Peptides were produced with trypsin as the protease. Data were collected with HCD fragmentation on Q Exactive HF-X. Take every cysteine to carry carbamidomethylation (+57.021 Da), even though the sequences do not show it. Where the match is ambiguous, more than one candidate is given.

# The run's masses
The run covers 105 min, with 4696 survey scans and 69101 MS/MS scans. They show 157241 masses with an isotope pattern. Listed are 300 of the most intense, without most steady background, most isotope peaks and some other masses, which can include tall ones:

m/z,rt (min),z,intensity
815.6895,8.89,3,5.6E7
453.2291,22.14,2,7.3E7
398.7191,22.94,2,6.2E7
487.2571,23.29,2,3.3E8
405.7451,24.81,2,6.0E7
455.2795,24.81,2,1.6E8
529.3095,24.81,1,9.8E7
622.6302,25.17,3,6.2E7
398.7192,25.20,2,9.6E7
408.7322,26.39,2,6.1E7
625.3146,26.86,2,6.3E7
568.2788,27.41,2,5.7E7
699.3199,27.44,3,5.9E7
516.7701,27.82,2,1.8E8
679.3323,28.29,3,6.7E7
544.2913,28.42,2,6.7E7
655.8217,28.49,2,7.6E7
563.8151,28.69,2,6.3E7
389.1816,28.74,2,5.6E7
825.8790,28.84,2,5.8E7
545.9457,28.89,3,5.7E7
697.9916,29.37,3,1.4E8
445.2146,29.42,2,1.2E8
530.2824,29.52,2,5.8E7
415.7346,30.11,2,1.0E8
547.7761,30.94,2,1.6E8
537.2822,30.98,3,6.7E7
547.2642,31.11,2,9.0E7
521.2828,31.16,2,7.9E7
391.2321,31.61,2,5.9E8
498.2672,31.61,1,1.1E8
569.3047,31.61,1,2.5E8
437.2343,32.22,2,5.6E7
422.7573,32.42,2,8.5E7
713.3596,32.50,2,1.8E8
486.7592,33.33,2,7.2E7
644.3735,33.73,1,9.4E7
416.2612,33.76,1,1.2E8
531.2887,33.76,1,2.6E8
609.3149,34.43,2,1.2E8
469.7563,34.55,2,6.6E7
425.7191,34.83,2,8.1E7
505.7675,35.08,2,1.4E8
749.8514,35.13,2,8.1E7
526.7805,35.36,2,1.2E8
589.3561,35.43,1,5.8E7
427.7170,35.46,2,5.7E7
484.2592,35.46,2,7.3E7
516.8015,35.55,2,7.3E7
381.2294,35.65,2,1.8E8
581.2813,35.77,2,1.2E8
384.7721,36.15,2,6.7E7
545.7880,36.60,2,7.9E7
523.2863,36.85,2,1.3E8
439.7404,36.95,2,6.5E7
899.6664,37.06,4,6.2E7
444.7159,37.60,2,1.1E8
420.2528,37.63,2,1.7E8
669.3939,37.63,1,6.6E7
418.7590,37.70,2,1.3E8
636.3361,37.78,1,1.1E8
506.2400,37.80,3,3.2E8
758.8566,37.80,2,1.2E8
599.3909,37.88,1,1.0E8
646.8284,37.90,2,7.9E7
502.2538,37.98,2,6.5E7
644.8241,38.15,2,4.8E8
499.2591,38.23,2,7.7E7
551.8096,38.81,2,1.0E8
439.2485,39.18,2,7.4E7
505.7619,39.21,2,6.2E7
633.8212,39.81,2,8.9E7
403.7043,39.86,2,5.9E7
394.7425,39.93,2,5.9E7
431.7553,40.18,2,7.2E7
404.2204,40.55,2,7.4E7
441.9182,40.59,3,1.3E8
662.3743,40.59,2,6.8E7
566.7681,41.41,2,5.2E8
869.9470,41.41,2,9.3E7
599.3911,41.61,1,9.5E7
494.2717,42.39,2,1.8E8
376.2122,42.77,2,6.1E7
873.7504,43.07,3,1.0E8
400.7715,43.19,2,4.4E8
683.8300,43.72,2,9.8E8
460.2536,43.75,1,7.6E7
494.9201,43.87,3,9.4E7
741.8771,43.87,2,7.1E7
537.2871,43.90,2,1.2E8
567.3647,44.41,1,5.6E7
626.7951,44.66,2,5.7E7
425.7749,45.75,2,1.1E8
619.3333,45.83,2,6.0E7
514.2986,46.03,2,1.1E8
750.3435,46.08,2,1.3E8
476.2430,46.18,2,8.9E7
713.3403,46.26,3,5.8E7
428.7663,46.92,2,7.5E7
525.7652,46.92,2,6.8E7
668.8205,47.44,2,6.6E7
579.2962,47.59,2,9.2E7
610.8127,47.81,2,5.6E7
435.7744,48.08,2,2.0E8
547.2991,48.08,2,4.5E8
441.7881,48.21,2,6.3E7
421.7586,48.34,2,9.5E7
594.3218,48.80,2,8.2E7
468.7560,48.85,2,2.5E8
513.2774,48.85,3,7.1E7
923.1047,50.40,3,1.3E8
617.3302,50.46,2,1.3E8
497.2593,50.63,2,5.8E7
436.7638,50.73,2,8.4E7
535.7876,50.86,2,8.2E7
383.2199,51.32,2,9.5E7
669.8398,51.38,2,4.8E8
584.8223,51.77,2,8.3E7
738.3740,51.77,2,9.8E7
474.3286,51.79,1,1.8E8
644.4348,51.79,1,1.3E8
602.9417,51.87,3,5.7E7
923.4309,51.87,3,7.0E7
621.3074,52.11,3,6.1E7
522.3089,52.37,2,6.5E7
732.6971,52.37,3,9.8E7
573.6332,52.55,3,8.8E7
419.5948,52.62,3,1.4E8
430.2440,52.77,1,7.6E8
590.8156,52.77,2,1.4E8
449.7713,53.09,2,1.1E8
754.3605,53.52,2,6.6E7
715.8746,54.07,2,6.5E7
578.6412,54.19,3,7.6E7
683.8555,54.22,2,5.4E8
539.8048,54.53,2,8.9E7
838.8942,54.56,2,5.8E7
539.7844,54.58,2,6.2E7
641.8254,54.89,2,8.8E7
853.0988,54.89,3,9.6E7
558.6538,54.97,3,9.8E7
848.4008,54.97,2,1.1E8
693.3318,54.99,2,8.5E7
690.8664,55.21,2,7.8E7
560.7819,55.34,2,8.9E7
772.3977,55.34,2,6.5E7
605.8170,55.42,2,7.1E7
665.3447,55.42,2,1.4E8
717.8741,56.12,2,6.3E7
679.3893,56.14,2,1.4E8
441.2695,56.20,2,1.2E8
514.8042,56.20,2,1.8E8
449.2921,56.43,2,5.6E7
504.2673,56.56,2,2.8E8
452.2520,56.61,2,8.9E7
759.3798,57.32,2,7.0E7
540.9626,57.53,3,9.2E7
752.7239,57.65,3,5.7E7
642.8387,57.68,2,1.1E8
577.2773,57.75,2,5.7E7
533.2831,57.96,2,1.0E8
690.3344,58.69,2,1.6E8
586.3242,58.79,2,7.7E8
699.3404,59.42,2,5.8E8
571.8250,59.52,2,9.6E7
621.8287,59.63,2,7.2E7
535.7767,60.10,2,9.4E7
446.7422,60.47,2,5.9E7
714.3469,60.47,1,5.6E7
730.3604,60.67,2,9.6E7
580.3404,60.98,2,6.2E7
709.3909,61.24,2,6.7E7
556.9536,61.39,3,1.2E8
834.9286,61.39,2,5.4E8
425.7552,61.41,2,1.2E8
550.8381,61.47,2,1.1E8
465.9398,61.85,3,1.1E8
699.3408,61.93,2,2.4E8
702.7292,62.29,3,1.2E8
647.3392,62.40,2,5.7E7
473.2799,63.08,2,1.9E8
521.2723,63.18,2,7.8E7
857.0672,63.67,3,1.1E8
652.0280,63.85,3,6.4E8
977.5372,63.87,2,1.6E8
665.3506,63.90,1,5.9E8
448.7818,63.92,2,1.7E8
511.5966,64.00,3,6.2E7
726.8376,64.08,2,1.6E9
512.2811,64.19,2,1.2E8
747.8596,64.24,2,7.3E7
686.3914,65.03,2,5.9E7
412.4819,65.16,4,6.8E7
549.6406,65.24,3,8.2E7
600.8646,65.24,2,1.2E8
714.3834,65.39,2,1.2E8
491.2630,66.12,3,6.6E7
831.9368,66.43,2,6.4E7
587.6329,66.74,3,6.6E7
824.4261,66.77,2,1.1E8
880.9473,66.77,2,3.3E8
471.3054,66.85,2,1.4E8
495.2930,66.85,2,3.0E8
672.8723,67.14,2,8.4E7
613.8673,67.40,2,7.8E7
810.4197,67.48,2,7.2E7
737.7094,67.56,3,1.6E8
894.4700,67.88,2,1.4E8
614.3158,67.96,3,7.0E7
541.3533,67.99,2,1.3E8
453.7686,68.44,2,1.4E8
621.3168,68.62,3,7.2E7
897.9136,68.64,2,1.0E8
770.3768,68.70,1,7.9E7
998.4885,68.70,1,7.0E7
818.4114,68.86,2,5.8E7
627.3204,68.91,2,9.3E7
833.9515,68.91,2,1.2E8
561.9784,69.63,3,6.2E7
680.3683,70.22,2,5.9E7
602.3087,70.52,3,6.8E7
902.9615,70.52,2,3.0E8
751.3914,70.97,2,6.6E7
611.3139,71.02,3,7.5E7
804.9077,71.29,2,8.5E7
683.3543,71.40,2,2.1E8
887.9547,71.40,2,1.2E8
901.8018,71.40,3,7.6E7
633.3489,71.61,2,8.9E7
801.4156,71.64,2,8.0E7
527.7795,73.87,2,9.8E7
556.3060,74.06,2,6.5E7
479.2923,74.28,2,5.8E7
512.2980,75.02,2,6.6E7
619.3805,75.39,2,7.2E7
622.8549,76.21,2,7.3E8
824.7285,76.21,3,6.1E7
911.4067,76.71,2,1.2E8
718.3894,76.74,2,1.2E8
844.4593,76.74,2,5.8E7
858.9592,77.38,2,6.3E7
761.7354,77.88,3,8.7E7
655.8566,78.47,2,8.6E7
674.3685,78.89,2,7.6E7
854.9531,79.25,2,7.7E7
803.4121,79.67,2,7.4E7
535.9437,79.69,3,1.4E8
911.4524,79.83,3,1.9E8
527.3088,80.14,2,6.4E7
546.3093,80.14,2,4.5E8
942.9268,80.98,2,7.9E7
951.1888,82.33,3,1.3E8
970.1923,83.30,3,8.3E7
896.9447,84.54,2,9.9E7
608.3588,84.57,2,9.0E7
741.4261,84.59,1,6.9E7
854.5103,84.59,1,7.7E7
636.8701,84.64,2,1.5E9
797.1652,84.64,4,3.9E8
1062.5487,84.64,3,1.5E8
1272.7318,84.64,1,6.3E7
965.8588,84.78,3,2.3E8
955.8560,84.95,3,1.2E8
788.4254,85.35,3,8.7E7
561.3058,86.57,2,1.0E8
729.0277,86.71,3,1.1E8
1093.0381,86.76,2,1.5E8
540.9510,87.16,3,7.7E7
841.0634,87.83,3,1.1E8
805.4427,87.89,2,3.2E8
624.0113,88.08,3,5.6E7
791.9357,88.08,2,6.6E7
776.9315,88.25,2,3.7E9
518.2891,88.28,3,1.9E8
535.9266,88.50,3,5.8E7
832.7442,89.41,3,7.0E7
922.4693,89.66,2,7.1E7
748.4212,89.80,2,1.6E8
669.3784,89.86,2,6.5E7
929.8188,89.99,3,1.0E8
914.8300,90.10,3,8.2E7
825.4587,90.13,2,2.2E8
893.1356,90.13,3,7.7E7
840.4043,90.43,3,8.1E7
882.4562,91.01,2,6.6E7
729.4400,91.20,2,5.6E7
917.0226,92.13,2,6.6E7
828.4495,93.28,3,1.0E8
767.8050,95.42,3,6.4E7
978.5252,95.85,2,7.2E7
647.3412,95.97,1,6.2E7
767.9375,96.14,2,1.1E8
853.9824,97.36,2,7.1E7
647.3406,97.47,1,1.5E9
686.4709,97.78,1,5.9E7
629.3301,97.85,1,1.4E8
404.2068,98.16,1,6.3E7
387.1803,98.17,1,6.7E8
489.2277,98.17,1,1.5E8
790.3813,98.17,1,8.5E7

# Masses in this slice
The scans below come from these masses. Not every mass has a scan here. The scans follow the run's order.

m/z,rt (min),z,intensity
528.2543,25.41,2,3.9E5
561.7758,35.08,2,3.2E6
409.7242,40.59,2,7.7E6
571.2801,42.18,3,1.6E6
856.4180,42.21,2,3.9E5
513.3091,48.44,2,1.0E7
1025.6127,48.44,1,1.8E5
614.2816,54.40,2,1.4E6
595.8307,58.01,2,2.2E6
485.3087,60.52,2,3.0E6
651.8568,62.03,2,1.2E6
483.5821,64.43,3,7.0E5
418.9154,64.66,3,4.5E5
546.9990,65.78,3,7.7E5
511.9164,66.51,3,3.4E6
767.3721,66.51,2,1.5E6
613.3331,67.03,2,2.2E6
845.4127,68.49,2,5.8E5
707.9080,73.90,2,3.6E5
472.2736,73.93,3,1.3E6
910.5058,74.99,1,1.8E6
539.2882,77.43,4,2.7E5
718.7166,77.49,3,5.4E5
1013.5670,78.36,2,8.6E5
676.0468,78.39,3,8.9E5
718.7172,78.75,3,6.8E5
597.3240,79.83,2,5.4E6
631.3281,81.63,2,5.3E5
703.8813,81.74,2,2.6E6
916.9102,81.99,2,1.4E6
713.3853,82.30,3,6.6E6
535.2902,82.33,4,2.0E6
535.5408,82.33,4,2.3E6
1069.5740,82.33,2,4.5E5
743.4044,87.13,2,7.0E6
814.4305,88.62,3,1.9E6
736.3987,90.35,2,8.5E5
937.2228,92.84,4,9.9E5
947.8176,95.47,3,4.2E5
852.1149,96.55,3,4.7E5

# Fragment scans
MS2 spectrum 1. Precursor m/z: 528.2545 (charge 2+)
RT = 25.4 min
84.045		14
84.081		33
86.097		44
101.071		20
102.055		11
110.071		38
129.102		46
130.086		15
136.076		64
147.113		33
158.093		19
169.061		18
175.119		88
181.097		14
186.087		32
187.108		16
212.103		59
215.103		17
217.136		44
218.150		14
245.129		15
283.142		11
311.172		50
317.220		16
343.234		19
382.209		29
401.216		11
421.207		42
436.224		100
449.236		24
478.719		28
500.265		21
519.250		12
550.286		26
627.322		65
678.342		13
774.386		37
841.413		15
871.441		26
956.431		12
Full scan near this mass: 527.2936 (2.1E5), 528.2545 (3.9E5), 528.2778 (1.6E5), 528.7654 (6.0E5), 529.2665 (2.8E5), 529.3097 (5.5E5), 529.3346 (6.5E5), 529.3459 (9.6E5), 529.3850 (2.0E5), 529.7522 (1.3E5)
Peptide call: VDYQTHHR (confidence 99%)
What each peak is: 84.045 (Imm-Q-NH3), 101.071 (Imm-Q), 110.071 (Imm-H), 136.076 (Imm-Y), 158.093 (y1-NH3), 175.119 (y1), 187.108 (a2), 215.103 (b2), 421.207 (y6++), 449.236 (y3), 478.719 (y7++), 519.250 (precursor-H2O++), 550.286 (y4), 678.342 (y5), 841.413 (y6), 956.431 (y7)

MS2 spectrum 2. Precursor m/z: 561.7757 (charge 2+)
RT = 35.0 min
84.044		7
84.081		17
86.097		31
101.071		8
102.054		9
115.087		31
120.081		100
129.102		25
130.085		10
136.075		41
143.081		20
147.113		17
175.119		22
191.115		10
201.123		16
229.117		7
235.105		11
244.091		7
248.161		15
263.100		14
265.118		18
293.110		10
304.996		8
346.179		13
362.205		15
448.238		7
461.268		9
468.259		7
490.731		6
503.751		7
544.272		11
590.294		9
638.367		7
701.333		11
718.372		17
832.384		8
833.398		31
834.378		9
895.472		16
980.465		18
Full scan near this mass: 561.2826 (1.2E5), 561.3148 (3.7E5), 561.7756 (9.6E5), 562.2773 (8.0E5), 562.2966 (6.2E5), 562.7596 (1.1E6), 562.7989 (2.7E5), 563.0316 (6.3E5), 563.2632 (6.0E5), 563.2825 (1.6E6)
Peptide call: AAFDQEVNTK (confidence 99%)
What each peak is: 84.044 (Imm-E-H2O), 84.081 (Imm-K-NH3), 101.071 (Imm-Q), 102.054 (Imm-E), 115.087 (a2), 120.081 (Imm-F), 129.102 (y1-H2O), 130.085 (y1-NH3), 143.081 (b2), 147.113 (y1), 201.123 (internal-EV-CO), 229.117 (internal-EV), 235.105 (internal-FD-CO), 244.091 (internal-DQ), 248.161 (y2), 263.100 (internal-FD), 362.205 (y3), 461.268 (y4), 490.731 (y8++), 718.372 (y6), 833.398 (y7), 980.465 (y8)

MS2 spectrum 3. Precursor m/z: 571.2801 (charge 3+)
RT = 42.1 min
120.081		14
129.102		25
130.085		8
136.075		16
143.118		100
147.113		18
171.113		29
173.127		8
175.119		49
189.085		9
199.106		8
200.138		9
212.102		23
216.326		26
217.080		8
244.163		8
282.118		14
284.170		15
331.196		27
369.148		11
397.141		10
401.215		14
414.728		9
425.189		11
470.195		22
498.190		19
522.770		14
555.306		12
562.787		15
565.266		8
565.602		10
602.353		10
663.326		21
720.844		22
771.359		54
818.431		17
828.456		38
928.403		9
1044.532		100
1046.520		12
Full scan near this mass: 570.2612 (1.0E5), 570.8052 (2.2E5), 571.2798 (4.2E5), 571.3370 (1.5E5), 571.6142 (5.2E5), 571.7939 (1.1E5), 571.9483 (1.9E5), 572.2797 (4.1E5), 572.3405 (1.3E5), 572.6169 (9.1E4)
Peptide call: GLTDSGHPESETINVR (confidence 90%)
What each peak is: 143.118 (a2), 171.113 (b2), 175.119 (y1), 189.085 (internal-TD-CO), 217.080 (internal-TD), 244.163 (a3), 282.118 (internal-SGH), 522.770 (y9++), 565.602 (precursor-NH3+++), 663.326 (y12++), 720.844 (y13++), 771.359 (y14++), 818.431 (y7), 1044.532 (y9)

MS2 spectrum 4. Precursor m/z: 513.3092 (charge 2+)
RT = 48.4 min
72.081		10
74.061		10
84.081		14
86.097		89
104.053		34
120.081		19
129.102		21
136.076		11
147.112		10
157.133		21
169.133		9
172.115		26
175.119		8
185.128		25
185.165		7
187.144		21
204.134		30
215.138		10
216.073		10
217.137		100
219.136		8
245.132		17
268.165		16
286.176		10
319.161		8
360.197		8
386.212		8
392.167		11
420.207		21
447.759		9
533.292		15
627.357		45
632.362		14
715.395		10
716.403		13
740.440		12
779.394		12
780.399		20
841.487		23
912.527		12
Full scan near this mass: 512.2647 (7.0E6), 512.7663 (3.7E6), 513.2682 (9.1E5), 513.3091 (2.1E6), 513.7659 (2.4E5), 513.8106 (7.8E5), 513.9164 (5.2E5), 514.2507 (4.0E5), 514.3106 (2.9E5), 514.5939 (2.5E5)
Peptide call: IATILQNPR (confidence 99%)
What each peak is: 74.061 (Imm-T), 86.097 (Imm-L/I), 157.133 (a2), 175.119 (y1), 185.128 (b2), 268.165 (b3-H2O), 286.176 (b3), 386.212 (y3), 447.759 (y8-H2O++), 627.357 (y5), 740.440 (y6), 841.487 (y7), 912.527 (y8)
Probable second peptide in the scan: MIM[Oxidation]VITDGK/2 at m/z 512.26, with 147.112 (y1), 204.134 (y2), 245.132 (b2), 319.161 (y3), 392.167 (b3), 420.207 (y4), 533.292 (y5), 632.362 (y6), 779.394 (y7)

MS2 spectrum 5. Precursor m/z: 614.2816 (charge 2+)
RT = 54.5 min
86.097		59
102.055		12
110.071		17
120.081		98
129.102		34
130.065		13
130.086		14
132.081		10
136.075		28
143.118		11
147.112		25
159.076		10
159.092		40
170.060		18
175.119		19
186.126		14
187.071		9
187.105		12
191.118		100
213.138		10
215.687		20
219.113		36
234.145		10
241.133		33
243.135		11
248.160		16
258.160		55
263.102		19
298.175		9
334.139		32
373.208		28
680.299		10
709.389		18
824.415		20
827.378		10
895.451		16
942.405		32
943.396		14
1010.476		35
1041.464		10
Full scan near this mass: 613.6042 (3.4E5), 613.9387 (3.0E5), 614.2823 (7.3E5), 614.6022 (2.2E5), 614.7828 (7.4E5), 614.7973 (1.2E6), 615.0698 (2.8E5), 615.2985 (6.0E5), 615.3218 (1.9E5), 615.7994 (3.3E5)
Peptide call: WVDFTTDESK (confidence 99%)
What each peak is: 102.055 (Imm-E), 120.081 (Imm-F), 129.102 (y1-H2O), 130.086 (y1-NH3), 147.112 (y1), 159.092 (Imm-W), 234.145 (y2), 258.160 (a2), 827.378 (y7), 942.405 (y8), 1041.464 (y9)

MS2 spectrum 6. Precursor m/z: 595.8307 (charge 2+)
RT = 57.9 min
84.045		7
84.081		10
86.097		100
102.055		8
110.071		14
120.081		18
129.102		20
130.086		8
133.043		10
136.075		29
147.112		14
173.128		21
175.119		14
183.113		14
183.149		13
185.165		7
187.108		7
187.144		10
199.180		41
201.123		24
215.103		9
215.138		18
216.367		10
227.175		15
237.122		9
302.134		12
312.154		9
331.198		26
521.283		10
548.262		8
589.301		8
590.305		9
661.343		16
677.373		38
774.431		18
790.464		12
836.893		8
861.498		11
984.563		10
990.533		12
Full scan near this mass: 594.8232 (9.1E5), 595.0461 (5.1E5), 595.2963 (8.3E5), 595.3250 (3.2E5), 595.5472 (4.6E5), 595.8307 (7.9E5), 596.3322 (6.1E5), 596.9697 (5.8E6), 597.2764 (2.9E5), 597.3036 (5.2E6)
Peptide call: VTEALGVAFQR (confidence 99%)
What each peak is: 84.045 (Imm-E-H2O), 86.097 (Imm-L/I), 102.055 (Imm-E), 120.081 (Imm-F), 173.128 (a2), 175.119 (y1), 183.113 (b2-H2O), 201.123 (b2), 302.134 (internal-TEA), 312.154 (b3-H2O), 521.283 (y4), 677.373 (y6), 790.464 (y7), 861.498 (y8), 990.533 (y9)

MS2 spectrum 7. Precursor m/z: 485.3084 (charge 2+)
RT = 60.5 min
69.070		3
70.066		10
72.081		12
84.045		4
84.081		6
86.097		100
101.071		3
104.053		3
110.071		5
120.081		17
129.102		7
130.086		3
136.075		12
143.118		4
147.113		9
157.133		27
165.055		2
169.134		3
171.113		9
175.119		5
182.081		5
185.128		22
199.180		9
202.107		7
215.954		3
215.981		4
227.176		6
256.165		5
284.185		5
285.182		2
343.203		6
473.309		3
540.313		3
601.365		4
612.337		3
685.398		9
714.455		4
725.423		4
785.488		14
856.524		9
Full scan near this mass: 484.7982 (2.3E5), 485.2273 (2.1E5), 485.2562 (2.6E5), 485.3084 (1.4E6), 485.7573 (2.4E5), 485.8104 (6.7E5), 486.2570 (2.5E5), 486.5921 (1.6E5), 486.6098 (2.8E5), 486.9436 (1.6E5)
Peptide call: IAALQNLVK (confidence 99%)
What each peak is: 72.081 (Imm-V), 84.045 (Imm-Q-NH3), 84.081 (Imm-K-NH3), 86.097 (Imm-L/I), 101.071 (Imm-Q), 129.102 (y1-H2O), 130.086 (y1-NH3), 147.113 (y1), 157.133 (a2), 185.128 (b2), 256.165 (b3), 473.309 (y4), 601.365 (y5), 714.455 (y6), 785.488 (y7), 856.524 (y8)

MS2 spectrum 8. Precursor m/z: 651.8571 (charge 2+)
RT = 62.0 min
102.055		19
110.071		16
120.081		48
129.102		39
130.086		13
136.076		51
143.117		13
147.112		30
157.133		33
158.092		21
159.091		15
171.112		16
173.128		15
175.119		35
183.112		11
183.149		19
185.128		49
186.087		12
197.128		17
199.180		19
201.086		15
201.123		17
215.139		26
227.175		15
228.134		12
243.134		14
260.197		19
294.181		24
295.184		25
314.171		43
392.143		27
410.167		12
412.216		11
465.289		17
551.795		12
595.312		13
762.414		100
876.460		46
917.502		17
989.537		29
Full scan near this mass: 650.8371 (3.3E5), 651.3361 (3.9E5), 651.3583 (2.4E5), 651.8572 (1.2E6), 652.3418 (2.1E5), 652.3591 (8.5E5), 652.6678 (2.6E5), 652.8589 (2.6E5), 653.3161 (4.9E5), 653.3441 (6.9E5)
Peptide call: unknown

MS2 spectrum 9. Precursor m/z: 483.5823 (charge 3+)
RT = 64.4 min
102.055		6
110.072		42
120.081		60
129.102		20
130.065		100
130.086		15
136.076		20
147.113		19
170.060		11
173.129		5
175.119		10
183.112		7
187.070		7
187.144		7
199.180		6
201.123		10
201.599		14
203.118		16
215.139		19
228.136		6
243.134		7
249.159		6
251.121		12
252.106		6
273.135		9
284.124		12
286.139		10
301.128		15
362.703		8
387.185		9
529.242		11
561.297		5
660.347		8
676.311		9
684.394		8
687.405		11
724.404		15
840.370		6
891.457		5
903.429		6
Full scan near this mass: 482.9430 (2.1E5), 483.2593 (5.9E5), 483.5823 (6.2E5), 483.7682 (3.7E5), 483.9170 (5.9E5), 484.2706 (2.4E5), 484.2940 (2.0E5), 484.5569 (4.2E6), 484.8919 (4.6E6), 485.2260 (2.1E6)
Peptide call: HYLDFINHYVK (confidence 99%)
What each peak is: 110.072 (Imm-H), 120.081 (Imm-F), 129.102 (y1-H2O), 130.086 (y1-NH3), 136.076 (Imm-Y), 147.113 (y1), 273.135 (a2), 301.128 (b2), 529.242 (b4), 660.347 (y5), 676.311 (b5), 903.429 (b7)

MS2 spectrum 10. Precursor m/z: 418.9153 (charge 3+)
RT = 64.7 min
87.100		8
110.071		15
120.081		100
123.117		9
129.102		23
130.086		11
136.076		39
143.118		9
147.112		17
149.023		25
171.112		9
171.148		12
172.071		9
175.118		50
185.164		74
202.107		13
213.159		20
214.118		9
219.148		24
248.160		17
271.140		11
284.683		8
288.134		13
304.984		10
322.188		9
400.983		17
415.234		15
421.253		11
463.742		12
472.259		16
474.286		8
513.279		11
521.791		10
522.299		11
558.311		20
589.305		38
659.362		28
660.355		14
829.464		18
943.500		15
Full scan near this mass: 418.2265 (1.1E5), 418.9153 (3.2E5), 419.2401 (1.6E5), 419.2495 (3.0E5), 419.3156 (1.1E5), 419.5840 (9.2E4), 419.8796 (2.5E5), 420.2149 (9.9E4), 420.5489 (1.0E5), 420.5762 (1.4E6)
Peptide call: LVVNGLTHVFR (confidence 99%)
What each peak is: 110.071 (Imm-H), 120.081 (Imm-F), 143.118 (internal-GL-CO), 171.112 (internal-GL), 172.071 (internal-NG), 175.118 (y1), 185.164 (a2), 213.159 (b2), 214.118 (internal-VN), 271.140 (internal-VNG), 322.188 (y2), 415.234 (y7++), 421.253 (y3), 463.742 (y8-NH3++), 472.259 (y8++), 513.279 (y9-NH3++), 521.791 (y9++), 558.311 (y4), 659.362 (y5), 829.464 (y7), 943.500 (y8)

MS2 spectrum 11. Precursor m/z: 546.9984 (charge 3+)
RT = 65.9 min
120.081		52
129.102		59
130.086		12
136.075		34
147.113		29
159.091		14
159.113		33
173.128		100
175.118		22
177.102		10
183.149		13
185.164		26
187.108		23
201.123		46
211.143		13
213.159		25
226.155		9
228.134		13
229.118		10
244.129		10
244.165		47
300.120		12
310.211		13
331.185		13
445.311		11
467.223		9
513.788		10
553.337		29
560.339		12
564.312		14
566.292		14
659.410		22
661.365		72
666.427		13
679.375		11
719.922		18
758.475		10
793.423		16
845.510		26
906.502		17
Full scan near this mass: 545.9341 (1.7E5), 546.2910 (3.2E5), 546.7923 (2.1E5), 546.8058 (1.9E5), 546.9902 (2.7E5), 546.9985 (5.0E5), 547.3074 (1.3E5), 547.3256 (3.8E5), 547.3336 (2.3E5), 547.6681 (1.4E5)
Peptide call: KDPIVLQSVVDGLKK (confidence 99%)
What each peak is: 129.102 (y1-H2O), 130.086 (y1-NH3), 147.113 (y1), 244.129 (b2), 445.311 (y4), 553.337 (b5), 560.339 (y5), 659.410 (y6), 666.427 (b6), 758.475 (y7), 845.510 (y8)

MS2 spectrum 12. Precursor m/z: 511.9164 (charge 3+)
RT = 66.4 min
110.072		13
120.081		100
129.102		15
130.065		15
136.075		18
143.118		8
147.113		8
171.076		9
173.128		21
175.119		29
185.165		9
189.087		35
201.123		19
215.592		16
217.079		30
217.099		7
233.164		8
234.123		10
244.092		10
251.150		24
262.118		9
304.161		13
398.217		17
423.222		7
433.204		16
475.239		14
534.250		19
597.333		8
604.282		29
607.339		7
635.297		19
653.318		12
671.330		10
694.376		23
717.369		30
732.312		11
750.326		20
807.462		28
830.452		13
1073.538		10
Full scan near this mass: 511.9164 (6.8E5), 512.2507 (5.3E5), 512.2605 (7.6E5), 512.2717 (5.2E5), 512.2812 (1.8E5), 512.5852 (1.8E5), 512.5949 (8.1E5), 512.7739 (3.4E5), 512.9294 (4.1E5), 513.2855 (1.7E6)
Peptide call: LHFWSLDTTEER (confidence 99%)
What each peak is: 110.072 (Imm-H), 120.081 (Imm-F), 173.128 (internal-SL-CO), 175.119 (y1), 201.123 (internal-SL), 251.150 (b2), 304.161 (y2), 398.217 (b3), 433.204 (y3), 534.250 (y4), 635.297 (y5), 653.318 (b5-H2O), 671.330 (b5), 732.312 (y6-H2O), 750.326 (y6)

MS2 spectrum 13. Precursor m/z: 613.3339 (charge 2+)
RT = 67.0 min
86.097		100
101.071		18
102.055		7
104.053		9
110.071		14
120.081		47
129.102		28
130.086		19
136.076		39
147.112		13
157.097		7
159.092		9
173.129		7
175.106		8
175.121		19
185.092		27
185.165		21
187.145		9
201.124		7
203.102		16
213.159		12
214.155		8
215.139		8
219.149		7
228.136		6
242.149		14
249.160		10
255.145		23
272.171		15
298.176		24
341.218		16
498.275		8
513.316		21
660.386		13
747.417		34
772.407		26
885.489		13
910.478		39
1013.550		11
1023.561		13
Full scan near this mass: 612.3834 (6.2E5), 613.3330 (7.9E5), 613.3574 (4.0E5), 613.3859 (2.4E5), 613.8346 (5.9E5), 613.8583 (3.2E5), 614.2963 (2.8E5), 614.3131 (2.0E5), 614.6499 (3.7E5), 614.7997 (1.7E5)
Peptide call: TTLYSFPLQR (confidence 98%)
What each peak is: 86.097 (Imm-L/I), 101.071 (Imm-Q), 120.081 (Imm-F), 136.076 (Imm-Y), 175.106 (a2), 175.121 (y1), 185.092 (b2-H2O), 187.145 (internal-TL-CO), 203.102 (b2), 214.155 (internal-LQ-CO), 215.139 (internal-TL), 242.149 (internal-LQ), 298.176 (b3-H2O), 513.316 (y4), 660.386 (y5), 747.417 (y6), 910.478 (y7), 1023.561 (y8)

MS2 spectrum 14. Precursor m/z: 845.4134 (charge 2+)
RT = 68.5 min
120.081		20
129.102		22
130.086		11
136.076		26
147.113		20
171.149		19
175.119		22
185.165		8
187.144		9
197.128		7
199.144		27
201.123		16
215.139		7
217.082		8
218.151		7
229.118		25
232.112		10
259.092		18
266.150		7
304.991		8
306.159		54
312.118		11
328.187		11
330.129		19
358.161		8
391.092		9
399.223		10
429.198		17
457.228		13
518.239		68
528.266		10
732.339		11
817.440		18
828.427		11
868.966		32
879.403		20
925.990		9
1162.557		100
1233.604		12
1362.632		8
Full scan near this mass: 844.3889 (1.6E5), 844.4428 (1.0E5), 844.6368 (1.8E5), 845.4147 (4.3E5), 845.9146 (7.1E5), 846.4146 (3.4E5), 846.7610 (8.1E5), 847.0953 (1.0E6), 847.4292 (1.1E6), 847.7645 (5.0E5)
Peptide call: VVEEAPSVFVDPDMR (confidence 99%)
What each peak is: 120.081 (Imm-F), 171.149 (a2), 175.119 (y1), 199.144 (b2), 201.123 (internal-VE-CO), 229.118 (internal-VE), 259.092 (internal-EE), 306.159 (y2), 312.118 (internal-EEA-H2O), 328.187 (b3), 330.129 (internal-EEA), 358.161 (internal-VEE), 429.198 (internal-VEEA), 457.228 (b4), 518.239 (y4), 528.266 (b5), 732.339 (y6), 879.403 (y7), 1162.557 (y10), 1233.604 (y11), 1362.632 (y12)

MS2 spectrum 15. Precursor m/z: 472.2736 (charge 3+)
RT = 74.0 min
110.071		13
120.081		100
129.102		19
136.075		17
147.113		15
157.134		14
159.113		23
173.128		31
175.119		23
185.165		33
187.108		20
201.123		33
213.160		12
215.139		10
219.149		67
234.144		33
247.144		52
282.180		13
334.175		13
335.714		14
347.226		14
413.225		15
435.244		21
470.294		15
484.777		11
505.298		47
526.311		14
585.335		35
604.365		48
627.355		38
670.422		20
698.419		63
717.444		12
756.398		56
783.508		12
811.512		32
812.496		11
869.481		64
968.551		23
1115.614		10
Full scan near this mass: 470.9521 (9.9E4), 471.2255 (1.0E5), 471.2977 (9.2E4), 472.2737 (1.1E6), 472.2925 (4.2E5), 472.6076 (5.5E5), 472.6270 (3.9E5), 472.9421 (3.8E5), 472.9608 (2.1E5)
Peptide call: LSVFVIETLHTR (confidence 99%)
What each peak is: 110.071 (Imm-H), 120.081 (Imm-F), 159.113 (internal-SV-CO), 173.128 (a2), 175.119 (y1), 185.165 (internal-VI-CO), 187.108 (internal-SV), 201.123 (b2), 213.160 (internal-VI), 215.139 (internal-TL), 219.149 (internal-VF-CO), 247.144 (internal-VF), 282.180 (b3-H2O), 334.175 (internal-SVF), 413.225 (y3), 435.244 (y7++), 484.777 (y8++), 526.311 (y4), 627.355 (y5), 756.398 (y6), 869.481 (y7), 968.551 (y8), 1115.614 (y9)

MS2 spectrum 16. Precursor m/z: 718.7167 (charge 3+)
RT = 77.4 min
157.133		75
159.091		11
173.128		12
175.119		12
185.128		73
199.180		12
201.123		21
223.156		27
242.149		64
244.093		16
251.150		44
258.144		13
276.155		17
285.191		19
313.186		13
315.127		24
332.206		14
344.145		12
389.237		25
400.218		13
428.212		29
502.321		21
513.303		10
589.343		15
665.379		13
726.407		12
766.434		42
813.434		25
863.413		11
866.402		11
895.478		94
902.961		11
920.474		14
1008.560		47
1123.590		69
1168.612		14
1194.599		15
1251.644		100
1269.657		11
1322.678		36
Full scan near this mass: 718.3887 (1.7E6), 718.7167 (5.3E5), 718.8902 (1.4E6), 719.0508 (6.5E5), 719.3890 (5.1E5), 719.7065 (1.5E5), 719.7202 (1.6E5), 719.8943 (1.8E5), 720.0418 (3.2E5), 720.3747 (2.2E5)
Peptide call: HLVAGFM[Oxidation]LTQNISHGLMLR (confidence 90%)
What each peak is: 175.119 (y1), 223.156 (a2), 251.150 (b2), 332.206 (b3-H2O), 589.343 (y5), 726.407 (y6), 813.434 (y7), 902.961 (y16++), 1168.612 (y10), 1251.644 (y11-H2O), 1269.657 (y11)
Probable second peptide in the scan: LAGADIETYLLEK/2 at m/z 718.39, with 185.128 (b2), 242.149 (b3), 276.155 (y2), 313.186 (b4), 389.237 (y3), 428.212 (b5), 502.321 (y4), 665.379 (y5), 766.434 (y6), 895.478 (y7), 1008.560 (y8), 1123.590 (y9), 1322.678 (y12)

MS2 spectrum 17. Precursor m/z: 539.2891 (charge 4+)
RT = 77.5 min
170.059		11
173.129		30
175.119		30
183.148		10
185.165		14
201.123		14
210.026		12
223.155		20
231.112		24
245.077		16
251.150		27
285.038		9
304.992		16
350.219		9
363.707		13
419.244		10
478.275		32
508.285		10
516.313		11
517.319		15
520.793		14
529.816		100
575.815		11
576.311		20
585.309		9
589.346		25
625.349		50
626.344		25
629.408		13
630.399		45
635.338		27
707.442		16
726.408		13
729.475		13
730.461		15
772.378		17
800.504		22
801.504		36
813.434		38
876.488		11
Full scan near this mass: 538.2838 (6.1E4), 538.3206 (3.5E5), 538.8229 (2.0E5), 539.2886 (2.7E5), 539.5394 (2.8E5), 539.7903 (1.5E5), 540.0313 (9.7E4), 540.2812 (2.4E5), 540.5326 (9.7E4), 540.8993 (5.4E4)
Same neutral mass as scan 16, in a different charge state and at about the same time. The peaks in common include that scan's b2, y1, y5, y6 and y7.
Peptide call: HLVAGFM[Oxidation]LTQNISHGLMLR (confidence 99%)
What each peak is: 173.129 (internal-IS-CO), 175.119 (y1), 201.123 (internal-IS), 223.155 (a2), 251.150 (b2), 350.219 (b3), 363.707 (y6++), 419.244 (y3), 478.275 (b5), 520.793 (y9++), 575.815 (y10-H2O++), 576.311 (y10-NH3++), 589.346 (y5), 625.349 (b6), 626.344 (y11-H2O++), 635.338 (y11++), 726.408 (y6), 772.378 (b7), 813.434 (y7)

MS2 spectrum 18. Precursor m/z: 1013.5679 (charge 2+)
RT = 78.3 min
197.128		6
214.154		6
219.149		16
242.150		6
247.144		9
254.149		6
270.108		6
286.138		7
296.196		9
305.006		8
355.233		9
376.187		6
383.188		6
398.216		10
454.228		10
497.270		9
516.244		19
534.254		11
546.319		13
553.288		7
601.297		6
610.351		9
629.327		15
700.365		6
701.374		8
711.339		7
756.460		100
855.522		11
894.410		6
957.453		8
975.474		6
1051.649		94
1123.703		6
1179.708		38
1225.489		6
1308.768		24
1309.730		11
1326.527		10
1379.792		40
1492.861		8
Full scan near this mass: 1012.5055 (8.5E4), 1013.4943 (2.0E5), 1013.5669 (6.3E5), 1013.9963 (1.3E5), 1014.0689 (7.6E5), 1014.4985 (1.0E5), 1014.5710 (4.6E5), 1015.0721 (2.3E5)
Peptide call: FVEGTIAEGAPVVPISAQLK (confidence 99%)
What each peak is: 197.128 (internal-PV), 214.154 (internal-QL-CO), 219.149 (a2), 242.150 (internal-QL), 247.144 (b2), 286.138 (internal-VEG), 296.196 (internal-PVV), 376.187 (b3), 497.270 (internal-PISAQ), 516.244 (b5-H2O), 534.254 (b5), 546.319 (y5), 610.351 (internal-PISAQL), 629.327 (b6-H2O), 700.365 (b7-H2O), 756.460 (y7), 855.522 (y8), 957.453 (b10-H2O), 975.474 (b10), 1051.649 (y10), 1179.708 (y12), 1308.768 (y13), 1379.792 (y14), 1492.861 (y15)

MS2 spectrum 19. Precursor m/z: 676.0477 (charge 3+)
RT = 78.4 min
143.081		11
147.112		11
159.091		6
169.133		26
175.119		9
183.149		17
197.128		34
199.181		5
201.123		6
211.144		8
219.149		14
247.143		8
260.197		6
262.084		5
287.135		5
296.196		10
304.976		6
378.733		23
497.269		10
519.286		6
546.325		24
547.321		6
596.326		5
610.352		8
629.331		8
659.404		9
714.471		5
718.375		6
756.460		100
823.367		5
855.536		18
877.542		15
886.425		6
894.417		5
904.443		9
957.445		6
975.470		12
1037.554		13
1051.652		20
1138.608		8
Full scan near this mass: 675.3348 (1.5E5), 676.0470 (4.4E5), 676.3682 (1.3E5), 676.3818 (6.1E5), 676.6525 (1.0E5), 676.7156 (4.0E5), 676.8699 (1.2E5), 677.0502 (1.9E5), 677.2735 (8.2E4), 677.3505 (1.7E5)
The same neutral mass as scan 18, in a different charge state and at about the same time. The peaks in common include that scan's b2, b10, y5, y7, y8 and y10.
Peptide call: FVEGTIAEGAPVVPISAQLK (confidence 99%)
What each peak is: 147.112 (y1), 169.133 (internal-PV-CO), 183.149 (internal-PI-CO), 197.128 (internal-PV), 201.123 (internal-IS), 211.144 (internal-PI), 219.149 (a2), 247.143 (b2), 260.197 (y2), 287.135 (internal-SAQ), 296.196 (internal-PVV), 378.733 (y7++), 497.269 (internal-PISAQ), 546.325 (y5), 610.352 (internal-PISAQL), 629.331 (b6-H2O), 659.404 (y6), 718.375 (b7), 756.460 (y7), 855.536 (y8), 886.425 (b9-H2O), 904.443 (b9), 975.470 (b10), 1051.652 (y10)

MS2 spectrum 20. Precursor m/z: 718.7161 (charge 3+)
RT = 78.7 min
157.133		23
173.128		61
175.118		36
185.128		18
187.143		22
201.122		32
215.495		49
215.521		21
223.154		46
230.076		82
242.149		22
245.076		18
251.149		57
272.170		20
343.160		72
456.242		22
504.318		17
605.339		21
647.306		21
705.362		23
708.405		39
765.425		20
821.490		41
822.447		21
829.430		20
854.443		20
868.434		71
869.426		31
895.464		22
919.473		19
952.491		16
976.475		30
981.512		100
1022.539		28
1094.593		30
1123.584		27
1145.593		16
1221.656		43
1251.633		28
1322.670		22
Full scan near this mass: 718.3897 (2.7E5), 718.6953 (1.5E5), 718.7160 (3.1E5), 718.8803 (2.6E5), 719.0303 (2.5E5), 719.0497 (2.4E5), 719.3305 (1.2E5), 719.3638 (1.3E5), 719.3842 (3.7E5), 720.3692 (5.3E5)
Peptide call: HLVAGFMLTQNISHGLM[Oxidation]LR (confidence 60%)
What each peak is: 175.118 (y1), 223.154 (a2), 251.149 (b2), 605.339 (y5), 829.430 (y7), 952.491 (y17++), 981.512 (b18-H2O++), 1221.656 (y11-CH4SO)
Probable second peptide in the scan: LAGADIETYLLEK/2 at m/z 718.39, with 185.128 (b2), 242.149 (b3), 1123.584 (y9), 1251.633 (y11), 1322.670 (y12)

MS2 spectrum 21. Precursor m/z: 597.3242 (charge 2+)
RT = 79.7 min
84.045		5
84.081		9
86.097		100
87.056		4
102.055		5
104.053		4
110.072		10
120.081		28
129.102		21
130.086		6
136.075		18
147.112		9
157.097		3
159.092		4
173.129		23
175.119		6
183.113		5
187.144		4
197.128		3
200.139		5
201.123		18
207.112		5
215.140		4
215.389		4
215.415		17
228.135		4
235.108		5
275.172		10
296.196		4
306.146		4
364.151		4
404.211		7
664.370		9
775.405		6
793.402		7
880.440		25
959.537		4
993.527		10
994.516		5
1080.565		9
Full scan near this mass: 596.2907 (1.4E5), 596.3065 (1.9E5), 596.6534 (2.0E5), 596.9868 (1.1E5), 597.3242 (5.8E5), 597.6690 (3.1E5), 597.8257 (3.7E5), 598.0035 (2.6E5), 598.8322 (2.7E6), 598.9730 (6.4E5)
Peptide call: LSLSEFIEGAK (confidence 99%)
What each peak is: 84.045 (Imm-E-H2O), 84.081 (Imm-K-NH3), 86.097 (Imm-L/I), 102.055 (Imm-E), 120.081 (Imm-F), 129.102 (y1-H2O), 130.086 (y1-NH3), 147.112 (y1), 173.129 (a2), 183.113 (b2-H2O), 200.139 (y2-H2O), 201.123 (b2), 275.172 (y3), 296.196 (b3-H2O), 364.151 (internal-SEF), 404.211 (y4), 664.370 (y6), 775.405 (y7-H2O), 793.402 (y7), 880.440 (y8), 993.527 (y9), 1080.565 (y10)

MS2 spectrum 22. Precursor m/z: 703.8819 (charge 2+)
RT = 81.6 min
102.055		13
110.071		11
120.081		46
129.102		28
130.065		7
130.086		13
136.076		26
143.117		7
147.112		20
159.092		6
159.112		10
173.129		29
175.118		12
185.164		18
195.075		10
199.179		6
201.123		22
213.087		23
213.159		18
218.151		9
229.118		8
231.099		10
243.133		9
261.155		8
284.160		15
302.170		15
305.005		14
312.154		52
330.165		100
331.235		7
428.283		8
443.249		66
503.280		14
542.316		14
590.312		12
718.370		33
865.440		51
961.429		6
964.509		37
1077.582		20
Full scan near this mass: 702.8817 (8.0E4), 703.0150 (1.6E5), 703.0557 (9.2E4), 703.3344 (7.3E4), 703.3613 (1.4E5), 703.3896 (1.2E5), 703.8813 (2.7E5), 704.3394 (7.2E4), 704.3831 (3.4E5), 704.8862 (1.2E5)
Peptide call: [Acetyl]-TSVIVFGASGDLAK (confidence 99%)
What each peak is: 120.081 (Imm-F), 129.102 (y1-H2O), 130.086 (y1-NH3), 147.112 (y1), 185.164 (internal-VI-CO), 201.123 (y2-NH3), 213.087 (b2-H2O), 213.159 (internal-VI), 218.151 (y2), 229.118 (internal-DL), 231.099 (b2), 302.170 (a3), 312.154 (b3-H2O), 330.165 (b3), 331.235 (y3), 443.249 (b4), 503.280 (y5), 542.316 (b5), 590.312 (y6), 718.370 (y8), 865.440 (y9), 964.509 (y10), 1077.582 (y11)

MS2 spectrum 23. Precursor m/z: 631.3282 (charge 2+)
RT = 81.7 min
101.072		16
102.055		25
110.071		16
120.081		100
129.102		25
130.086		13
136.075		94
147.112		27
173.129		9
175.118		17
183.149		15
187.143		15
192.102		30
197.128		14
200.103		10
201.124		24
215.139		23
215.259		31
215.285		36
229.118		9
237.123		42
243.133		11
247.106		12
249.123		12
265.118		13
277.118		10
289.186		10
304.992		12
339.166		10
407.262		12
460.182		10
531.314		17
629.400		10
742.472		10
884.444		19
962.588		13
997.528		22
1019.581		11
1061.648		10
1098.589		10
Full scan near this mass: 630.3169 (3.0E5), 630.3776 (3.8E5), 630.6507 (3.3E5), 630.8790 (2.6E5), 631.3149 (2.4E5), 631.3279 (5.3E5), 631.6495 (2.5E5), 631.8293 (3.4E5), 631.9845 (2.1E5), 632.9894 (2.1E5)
Peptide call: not identified

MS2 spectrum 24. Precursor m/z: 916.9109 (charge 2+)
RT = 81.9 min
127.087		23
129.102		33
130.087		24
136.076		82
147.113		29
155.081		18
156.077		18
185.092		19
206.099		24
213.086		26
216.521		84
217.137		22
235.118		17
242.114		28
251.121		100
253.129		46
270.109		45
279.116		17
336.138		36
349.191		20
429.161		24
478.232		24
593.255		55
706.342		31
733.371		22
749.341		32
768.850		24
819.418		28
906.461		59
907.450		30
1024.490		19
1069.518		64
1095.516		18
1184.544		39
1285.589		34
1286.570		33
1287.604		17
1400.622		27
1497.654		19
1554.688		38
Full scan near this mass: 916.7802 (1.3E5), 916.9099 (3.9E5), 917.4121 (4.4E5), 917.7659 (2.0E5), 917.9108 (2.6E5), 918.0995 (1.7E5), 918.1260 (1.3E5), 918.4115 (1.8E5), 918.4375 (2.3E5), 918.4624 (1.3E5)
Peptide call: MFGPDTDYSLIDEAMK (confidence 99%)
What each peak is: 127.087 (internal-GP-CO), 129.102 (y1-H2O), 130.087 (y1-NH3), 136.076 (Imm-Y), 147.113 (y1), 155.081 (internal-GP), 185.092 (internal-PD-CO), 213.086 (internal-PD), 251.121 (a2), 270.109 (internal-GPD), 279.116 (b2), 336.138 (b3), 349.191 (y3), 429.161 (internal-PDTD), 478.232 (y4), 593.255 (y5), 706.342 (y6), 749.341 (y13++), 768.850 (y14-H2O++), 819.418 (y7), 906.461 (y8), 1069.518 (y9), 1184.544 (y10), 1285.589 (y11), 1400.622 (y12), 1497.654 (y13), 1554.688 (y14)

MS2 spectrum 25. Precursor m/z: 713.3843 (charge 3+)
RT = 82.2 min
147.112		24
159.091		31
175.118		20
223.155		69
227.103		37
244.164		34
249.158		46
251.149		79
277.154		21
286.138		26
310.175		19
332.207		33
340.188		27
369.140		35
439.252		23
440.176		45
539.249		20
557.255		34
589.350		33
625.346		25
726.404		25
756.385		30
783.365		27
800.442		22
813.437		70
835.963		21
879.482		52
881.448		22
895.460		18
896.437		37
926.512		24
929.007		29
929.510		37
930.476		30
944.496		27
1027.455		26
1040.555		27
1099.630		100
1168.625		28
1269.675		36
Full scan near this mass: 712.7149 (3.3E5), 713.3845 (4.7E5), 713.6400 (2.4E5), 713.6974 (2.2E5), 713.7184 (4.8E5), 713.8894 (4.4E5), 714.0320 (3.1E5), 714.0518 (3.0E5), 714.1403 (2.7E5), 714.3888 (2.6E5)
Compared with scan 17, the neutral mass is about 16.00 Da lighter. The peaks in common include scan 17's b2, b6, y1, y5, y6 and y7. Moved by the same mass: scan 17's b7 to 756.385.
Peptide call: HLVAGFMLTQNISHGLMLR (confidence 99%)
What each peak is: 175.118 (y1), 223.155 (a2), 251.149 (b2), 332.207 (b3-H2O), 589.350 (y5), 625.346 (b6), 726.404 (y6), 756.385 (b7), 813.437 (y7), 926.512 (y8), 944.496 (y17++), 1040.555 (y9), 1168.625 (y10), 1269.675 (y11)

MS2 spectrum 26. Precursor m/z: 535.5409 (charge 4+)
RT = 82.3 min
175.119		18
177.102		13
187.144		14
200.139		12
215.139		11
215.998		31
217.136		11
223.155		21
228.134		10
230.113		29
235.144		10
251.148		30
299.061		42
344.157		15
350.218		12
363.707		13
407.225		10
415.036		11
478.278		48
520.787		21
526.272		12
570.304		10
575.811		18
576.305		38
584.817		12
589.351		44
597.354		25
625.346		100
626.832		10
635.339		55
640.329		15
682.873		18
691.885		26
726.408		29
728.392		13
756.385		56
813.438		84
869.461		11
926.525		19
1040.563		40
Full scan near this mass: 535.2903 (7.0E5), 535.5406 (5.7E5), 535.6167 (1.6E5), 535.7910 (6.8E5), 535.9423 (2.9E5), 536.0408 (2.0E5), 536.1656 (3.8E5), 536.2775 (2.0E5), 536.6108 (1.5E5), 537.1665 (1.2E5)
Peptide call: HLVAGFMLTQNISHGLMLR isolated at M+1 (confidence 99%)
What each peak is: 175.119 (y1), 187.144 (internal-LT-CO), 200.139 (internal-NI-CO), 215.139 (internal-LT), 223.155 (a2), 228.134 (internal-NI), 230.113 (internal-TQ), 251.148 (b2), 344.157 (internal-TQN), 350.218 (b3), 363.707 (y6++), 407.225 (y7++), 478.278 (b5), 520.787 (y9++), 575.811 (y10-H2O++), 576.305 (y10-NH3++), 584.817 (y10++), 589.351 (y5), 597.354 (a6), 625.346 (b6), 626.832 (y11-NH3++), 635.339 (y11++), 682.873 (y12-H2O++), 691.885 (y12++), 726.408 (y6), 728.392 (a7), 756.385 (b7), 813.438 (y7), 869.461 (b8), 926.525 (y8), 1040.563 (y9)

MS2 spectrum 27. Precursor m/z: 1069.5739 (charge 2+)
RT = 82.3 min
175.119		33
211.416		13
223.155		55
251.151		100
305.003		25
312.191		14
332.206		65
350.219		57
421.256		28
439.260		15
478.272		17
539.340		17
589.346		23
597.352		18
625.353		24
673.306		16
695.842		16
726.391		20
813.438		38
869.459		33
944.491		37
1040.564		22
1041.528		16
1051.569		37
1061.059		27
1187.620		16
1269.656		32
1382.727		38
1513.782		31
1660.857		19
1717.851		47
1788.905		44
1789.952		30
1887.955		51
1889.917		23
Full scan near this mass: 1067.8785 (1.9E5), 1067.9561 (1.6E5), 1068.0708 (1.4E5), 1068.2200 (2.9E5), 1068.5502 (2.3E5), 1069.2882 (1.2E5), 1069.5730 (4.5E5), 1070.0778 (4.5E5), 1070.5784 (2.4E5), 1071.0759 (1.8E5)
Same neutral mass as scan 25, at another charge and at about the same time. Recurring here: scan 25's b6, y1, y5, y6, y7, y9, y11 and y17++.
Peptide call: HLVAGFMLTQNISHGLMLR (confidence 99%)
What each peak is: 175.119 (y1), 223.155 (a2), 251.151 (b2), 332.206 (b3-H2O), 350.219 (b3), 421.256 (b4), 478.272 (b5), 589.346 (y5), 625.353 (b6), 726.391 (y6), 813.438 (y7), 869.459 (b8), 944.491 (y17++), 1040.564 (y9), 1061.059 (precursor-NH3++), 1269.656 (y11), 1382.727 (y12), 1513.782 (y13), 1660.857 (y14), 1717.851 (y15), 1788.905 (y16), 1887.955 (y17)

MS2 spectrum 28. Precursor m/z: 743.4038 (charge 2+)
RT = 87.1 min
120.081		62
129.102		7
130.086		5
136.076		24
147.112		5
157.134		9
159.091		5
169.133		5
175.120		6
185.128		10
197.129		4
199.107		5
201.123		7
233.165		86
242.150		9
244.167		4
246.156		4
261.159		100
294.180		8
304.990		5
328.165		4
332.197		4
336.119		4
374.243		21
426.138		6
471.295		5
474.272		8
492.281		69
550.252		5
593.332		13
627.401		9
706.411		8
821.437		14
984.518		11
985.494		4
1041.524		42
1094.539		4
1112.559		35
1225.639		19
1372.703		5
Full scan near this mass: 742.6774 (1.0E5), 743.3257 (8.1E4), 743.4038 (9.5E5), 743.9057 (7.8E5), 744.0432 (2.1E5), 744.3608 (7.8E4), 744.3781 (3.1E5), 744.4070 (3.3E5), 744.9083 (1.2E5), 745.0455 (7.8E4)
Peptide call: LFLAGYDLTPTFK (confidence 99%)
What each peak is: 120.081 (Imm-F), 129.102 (y1-H2O), 130.086 (y1-NH3), 136.076 (Imm-Y), 147.112 (y1), 157.134 (internal-LA-CO), 185.128 (internal-LA), 199.107 (internal-TP), 233.165 (a2), 242.150 (internal-LAG), 261.159 (b2), 294.180 (y2), 332.197 (internal-FLA), 336.119 (internal-GYD), 374.243 (b3), 474.272 (y4-H2O), 492.281 (y4), 593.332 (y5), 706.411 (y6), 821.437 (y7), 1041.524 (y9), 1094.539 (y10-H2O), 1112.559 (y10), 1225.639 (y11), 1372.703 (y12)

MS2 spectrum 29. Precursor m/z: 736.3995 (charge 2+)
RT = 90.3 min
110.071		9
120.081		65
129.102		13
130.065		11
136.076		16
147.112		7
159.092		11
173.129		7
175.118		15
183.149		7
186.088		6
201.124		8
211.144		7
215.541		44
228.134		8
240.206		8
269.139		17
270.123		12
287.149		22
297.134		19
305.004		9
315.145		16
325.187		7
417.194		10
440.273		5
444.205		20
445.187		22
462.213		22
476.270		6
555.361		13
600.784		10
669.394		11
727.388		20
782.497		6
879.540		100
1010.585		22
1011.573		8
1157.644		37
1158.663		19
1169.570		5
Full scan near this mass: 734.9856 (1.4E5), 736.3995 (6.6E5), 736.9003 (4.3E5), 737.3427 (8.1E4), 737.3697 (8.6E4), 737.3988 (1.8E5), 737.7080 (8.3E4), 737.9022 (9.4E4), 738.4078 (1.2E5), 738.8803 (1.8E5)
Peptide call: QWFMPLNPVAIR (confidence 99%)
What each peak is: 120.081 (Imm-F), 159.092 (Imm-W), 175.118 (y1), 183.149 (internal-PL-CO), 211.144 (internal-PL), 228.134 (internal-LN), 287.149 (a2), 297.134 (b2-H2O), 315.145 (b2), 325.187 (internal-PLN), 440.273 (y8++), 444.205 (b3-H2O), 445.187 (b3-NH3), 462.213 (b3), 555.361 (y5), 669.394 (y6), 727.388 (precursor-H2O++), 782.497 (y7), 879.540 (y8), 1010.585 (y9), 1157.644 (y10)

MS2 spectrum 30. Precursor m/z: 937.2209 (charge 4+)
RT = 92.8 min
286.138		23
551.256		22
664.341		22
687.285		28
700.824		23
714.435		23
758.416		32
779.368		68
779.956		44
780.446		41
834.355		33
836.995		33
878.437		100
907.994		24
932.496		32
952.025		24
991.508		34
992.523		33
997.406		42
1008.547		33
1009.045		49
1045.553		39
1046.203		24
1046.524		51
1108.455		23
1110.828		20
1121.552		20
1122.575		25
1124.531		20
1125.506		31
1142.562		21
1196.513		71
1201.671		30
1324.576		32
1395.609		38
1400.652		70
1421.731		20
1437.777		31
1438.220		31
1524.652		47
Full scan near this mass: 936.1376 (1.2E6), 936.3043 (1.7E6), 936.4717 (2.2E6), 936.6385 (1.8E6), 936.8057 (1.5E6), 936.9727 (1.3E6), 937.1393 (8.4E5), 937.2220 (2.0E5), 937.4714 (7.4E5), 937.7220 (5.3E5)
Peptide call: LLLDGVTTAQNSHLIALQSFVEAQAQYFDQCHK (confidence 60%)
What each peak is: 286.138 (internal-LDG), 687.285 (y5), 834.355 (y6), 1108.455 (y8-NH3), 1196.513 (y9), 1324.576 (y10), 1395.609 (y11), 1524.652 (y12)

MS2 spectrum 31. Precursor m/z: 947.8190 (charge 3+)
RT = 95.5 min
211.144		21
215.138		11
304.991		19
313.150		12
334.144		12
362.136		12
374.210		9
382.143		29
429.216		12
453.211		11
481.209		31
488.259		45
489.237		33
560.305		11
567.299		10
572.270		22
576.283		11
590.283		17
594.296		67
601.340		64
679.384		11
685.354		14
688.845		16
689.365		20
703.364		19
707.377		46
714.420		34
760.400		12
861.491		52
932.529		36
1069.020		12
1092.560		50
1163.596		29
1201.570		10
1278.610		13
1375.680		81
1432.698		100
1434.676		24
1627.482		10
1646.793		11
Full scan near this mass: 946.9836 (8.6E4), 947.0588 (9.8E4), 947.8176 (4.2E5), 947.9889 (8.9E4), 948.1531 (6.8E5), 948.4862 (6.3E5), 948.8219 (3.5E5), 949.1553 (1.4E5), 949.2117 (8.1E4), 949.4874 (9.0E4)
Peptide call: FSM[Oxidation]VIIPLYDTLGPDACAFIINQAR (confidence 99%)
What each peak is: 211.144 (internal-IP), 215.138 (internal-TL), 334.144 (internal-SM[Oxidation]V), 374.210 (y3), 382.143 (b3), 481.209 (b4), 488.259 (y4), 489.237 (internal-PLYD), 576.283 (b5-H2O), 590.283 (internal-PLYDT), 594.296 (b5), 601.340 (y5), 679.384 (a6), 689.365 (b6-H2O), 703.364 (internal-PLYDTL), 707.377 (b6), 714.420 (y6), 861.491 (y7), 932.529 (y8), 1092.560 (y9), 1163.596 (y10), 1278.610 (y11), 1375.680 (y12), 1432.698 (y13)

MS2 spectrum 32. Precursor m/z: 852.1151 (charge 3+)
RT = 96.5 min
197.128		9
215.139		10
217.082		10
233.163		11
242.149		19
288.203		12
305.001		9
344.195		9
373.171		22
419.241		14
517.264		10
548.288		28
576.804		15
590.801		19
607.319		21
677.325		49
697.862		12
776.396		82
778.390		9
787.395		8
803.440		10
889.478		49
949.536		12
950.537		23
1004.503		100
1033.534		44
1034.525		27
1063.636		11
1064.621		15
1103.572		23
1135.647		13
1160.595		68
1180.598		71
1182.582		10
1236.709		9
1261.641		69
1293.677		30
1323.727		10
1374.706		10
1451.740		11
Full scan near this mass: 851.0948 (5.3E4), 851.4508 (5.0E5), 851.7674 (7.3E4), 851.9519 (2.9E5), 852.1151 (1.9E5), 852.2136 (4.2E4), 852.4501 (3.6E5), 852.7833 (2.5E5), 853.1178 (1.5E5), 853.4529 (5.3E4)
Peptide call: LQVEHPVTEFITGVDLVEEMIR (confidence 99%)
What each peak is: 197.128 (internal-PV), 215.139 (internal-IT), 242.149 (b2), 288.203 (y2), 373.171 (internal-TGVD), 419.241 (y3), 517.264 (b9++), 548.288 (y4), 590.801 (b10++), 607.319 (b5), 677.325 (y5), 697.862 (b12++), 776.396 (y6), 803.440 (b7), 889.478 (y7), 1004.503 (y8), 1033.534 (b9), 1034.525 (y18-NH3++), 1103.572 (y9), 1160.595 (y10), 1180.598 (b10), 1261.641 (y11), 1293.677 (b11), 1451.740 (b13)

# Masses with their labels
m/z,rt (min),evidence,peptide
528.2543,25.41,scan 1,VDYQTHHR
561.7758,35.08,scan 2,AAFDQEVNTK
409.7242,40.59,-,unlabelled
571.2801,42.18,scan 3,GLTDSGHPESETINVR
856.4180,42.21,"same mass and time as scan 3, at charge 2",GLTDSGHPESETINVR
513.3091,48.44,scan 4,IATILQNPR
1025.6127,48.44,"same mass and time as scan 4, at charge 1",IATILQNPR
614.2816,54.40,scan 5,WVDFTTDESK
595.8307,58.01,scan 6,VTEALGVAFQR
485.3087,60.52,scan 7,IAALQNLVK
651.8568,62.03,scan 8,unlabelled
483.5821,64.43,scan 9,HYLDFINHYVK
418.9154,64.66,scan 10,LVVNGLTHVFR
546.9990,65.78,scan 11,KDPIVLQSVVDGLKK
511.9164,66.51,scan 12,LHFWSLDTTEER
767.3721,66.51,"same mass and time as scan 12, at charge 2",LHFWSLDTTEER
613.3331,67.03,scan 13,TTLYSFPLQR
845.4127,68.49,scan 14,VVEEAPSVFVDPDMR
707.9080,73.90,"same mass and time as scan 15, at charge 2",LSVFVIETLHTR
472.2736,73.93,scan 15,LSVFVIETLHTR
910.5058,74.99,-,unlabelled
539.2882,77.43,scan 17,HLVAGFM[Oxidation]LTQNISHGLMLR
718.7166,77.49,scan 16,HLVAGFM[Oxidation]LTQNISHGLMLR
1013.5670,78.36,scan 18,FVEGTIAEGAPVVPISAQLK
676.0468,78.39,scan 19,FVEGTIAEGAPVVPISAQLK
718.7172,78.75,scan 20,HLVAGFMLTQNISHGLM[Oxidation]LR (uncertain)
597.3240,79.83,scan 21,LSLSEFIEGAK
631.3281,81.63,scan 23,unlabelled
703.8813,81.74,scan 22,[Acetyl]-TSVIVFGASGDLAK
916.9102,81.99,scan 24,MFGPDTDYSLIDEAMK
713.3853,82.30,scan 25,HLVAGFMLTQNISHGLMLR
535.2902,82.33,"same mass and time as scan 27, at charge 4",HLVAGFMLTQNISHGLMLR
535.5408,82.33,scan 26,HLVAGFMLTQNISHGLMLR isolated at M+1
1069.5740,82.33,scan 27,HLVAGFMLTQNISHGLMLR
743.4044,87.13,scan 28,LFLAGYDLTPTFK
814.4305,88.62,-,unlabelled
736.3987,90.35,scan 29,QWFMPLNPVAIR
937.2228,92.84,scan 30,LLLDGVTTAQNSHLIALQSFVEAQAQYFDQCHK (uncertain)
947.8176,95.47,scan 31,FSM[Oxidation]VIIPLYDTLGPDACAFIINQAR
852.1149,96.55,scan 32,LQVEHPVTEFITGVDLVEEMIR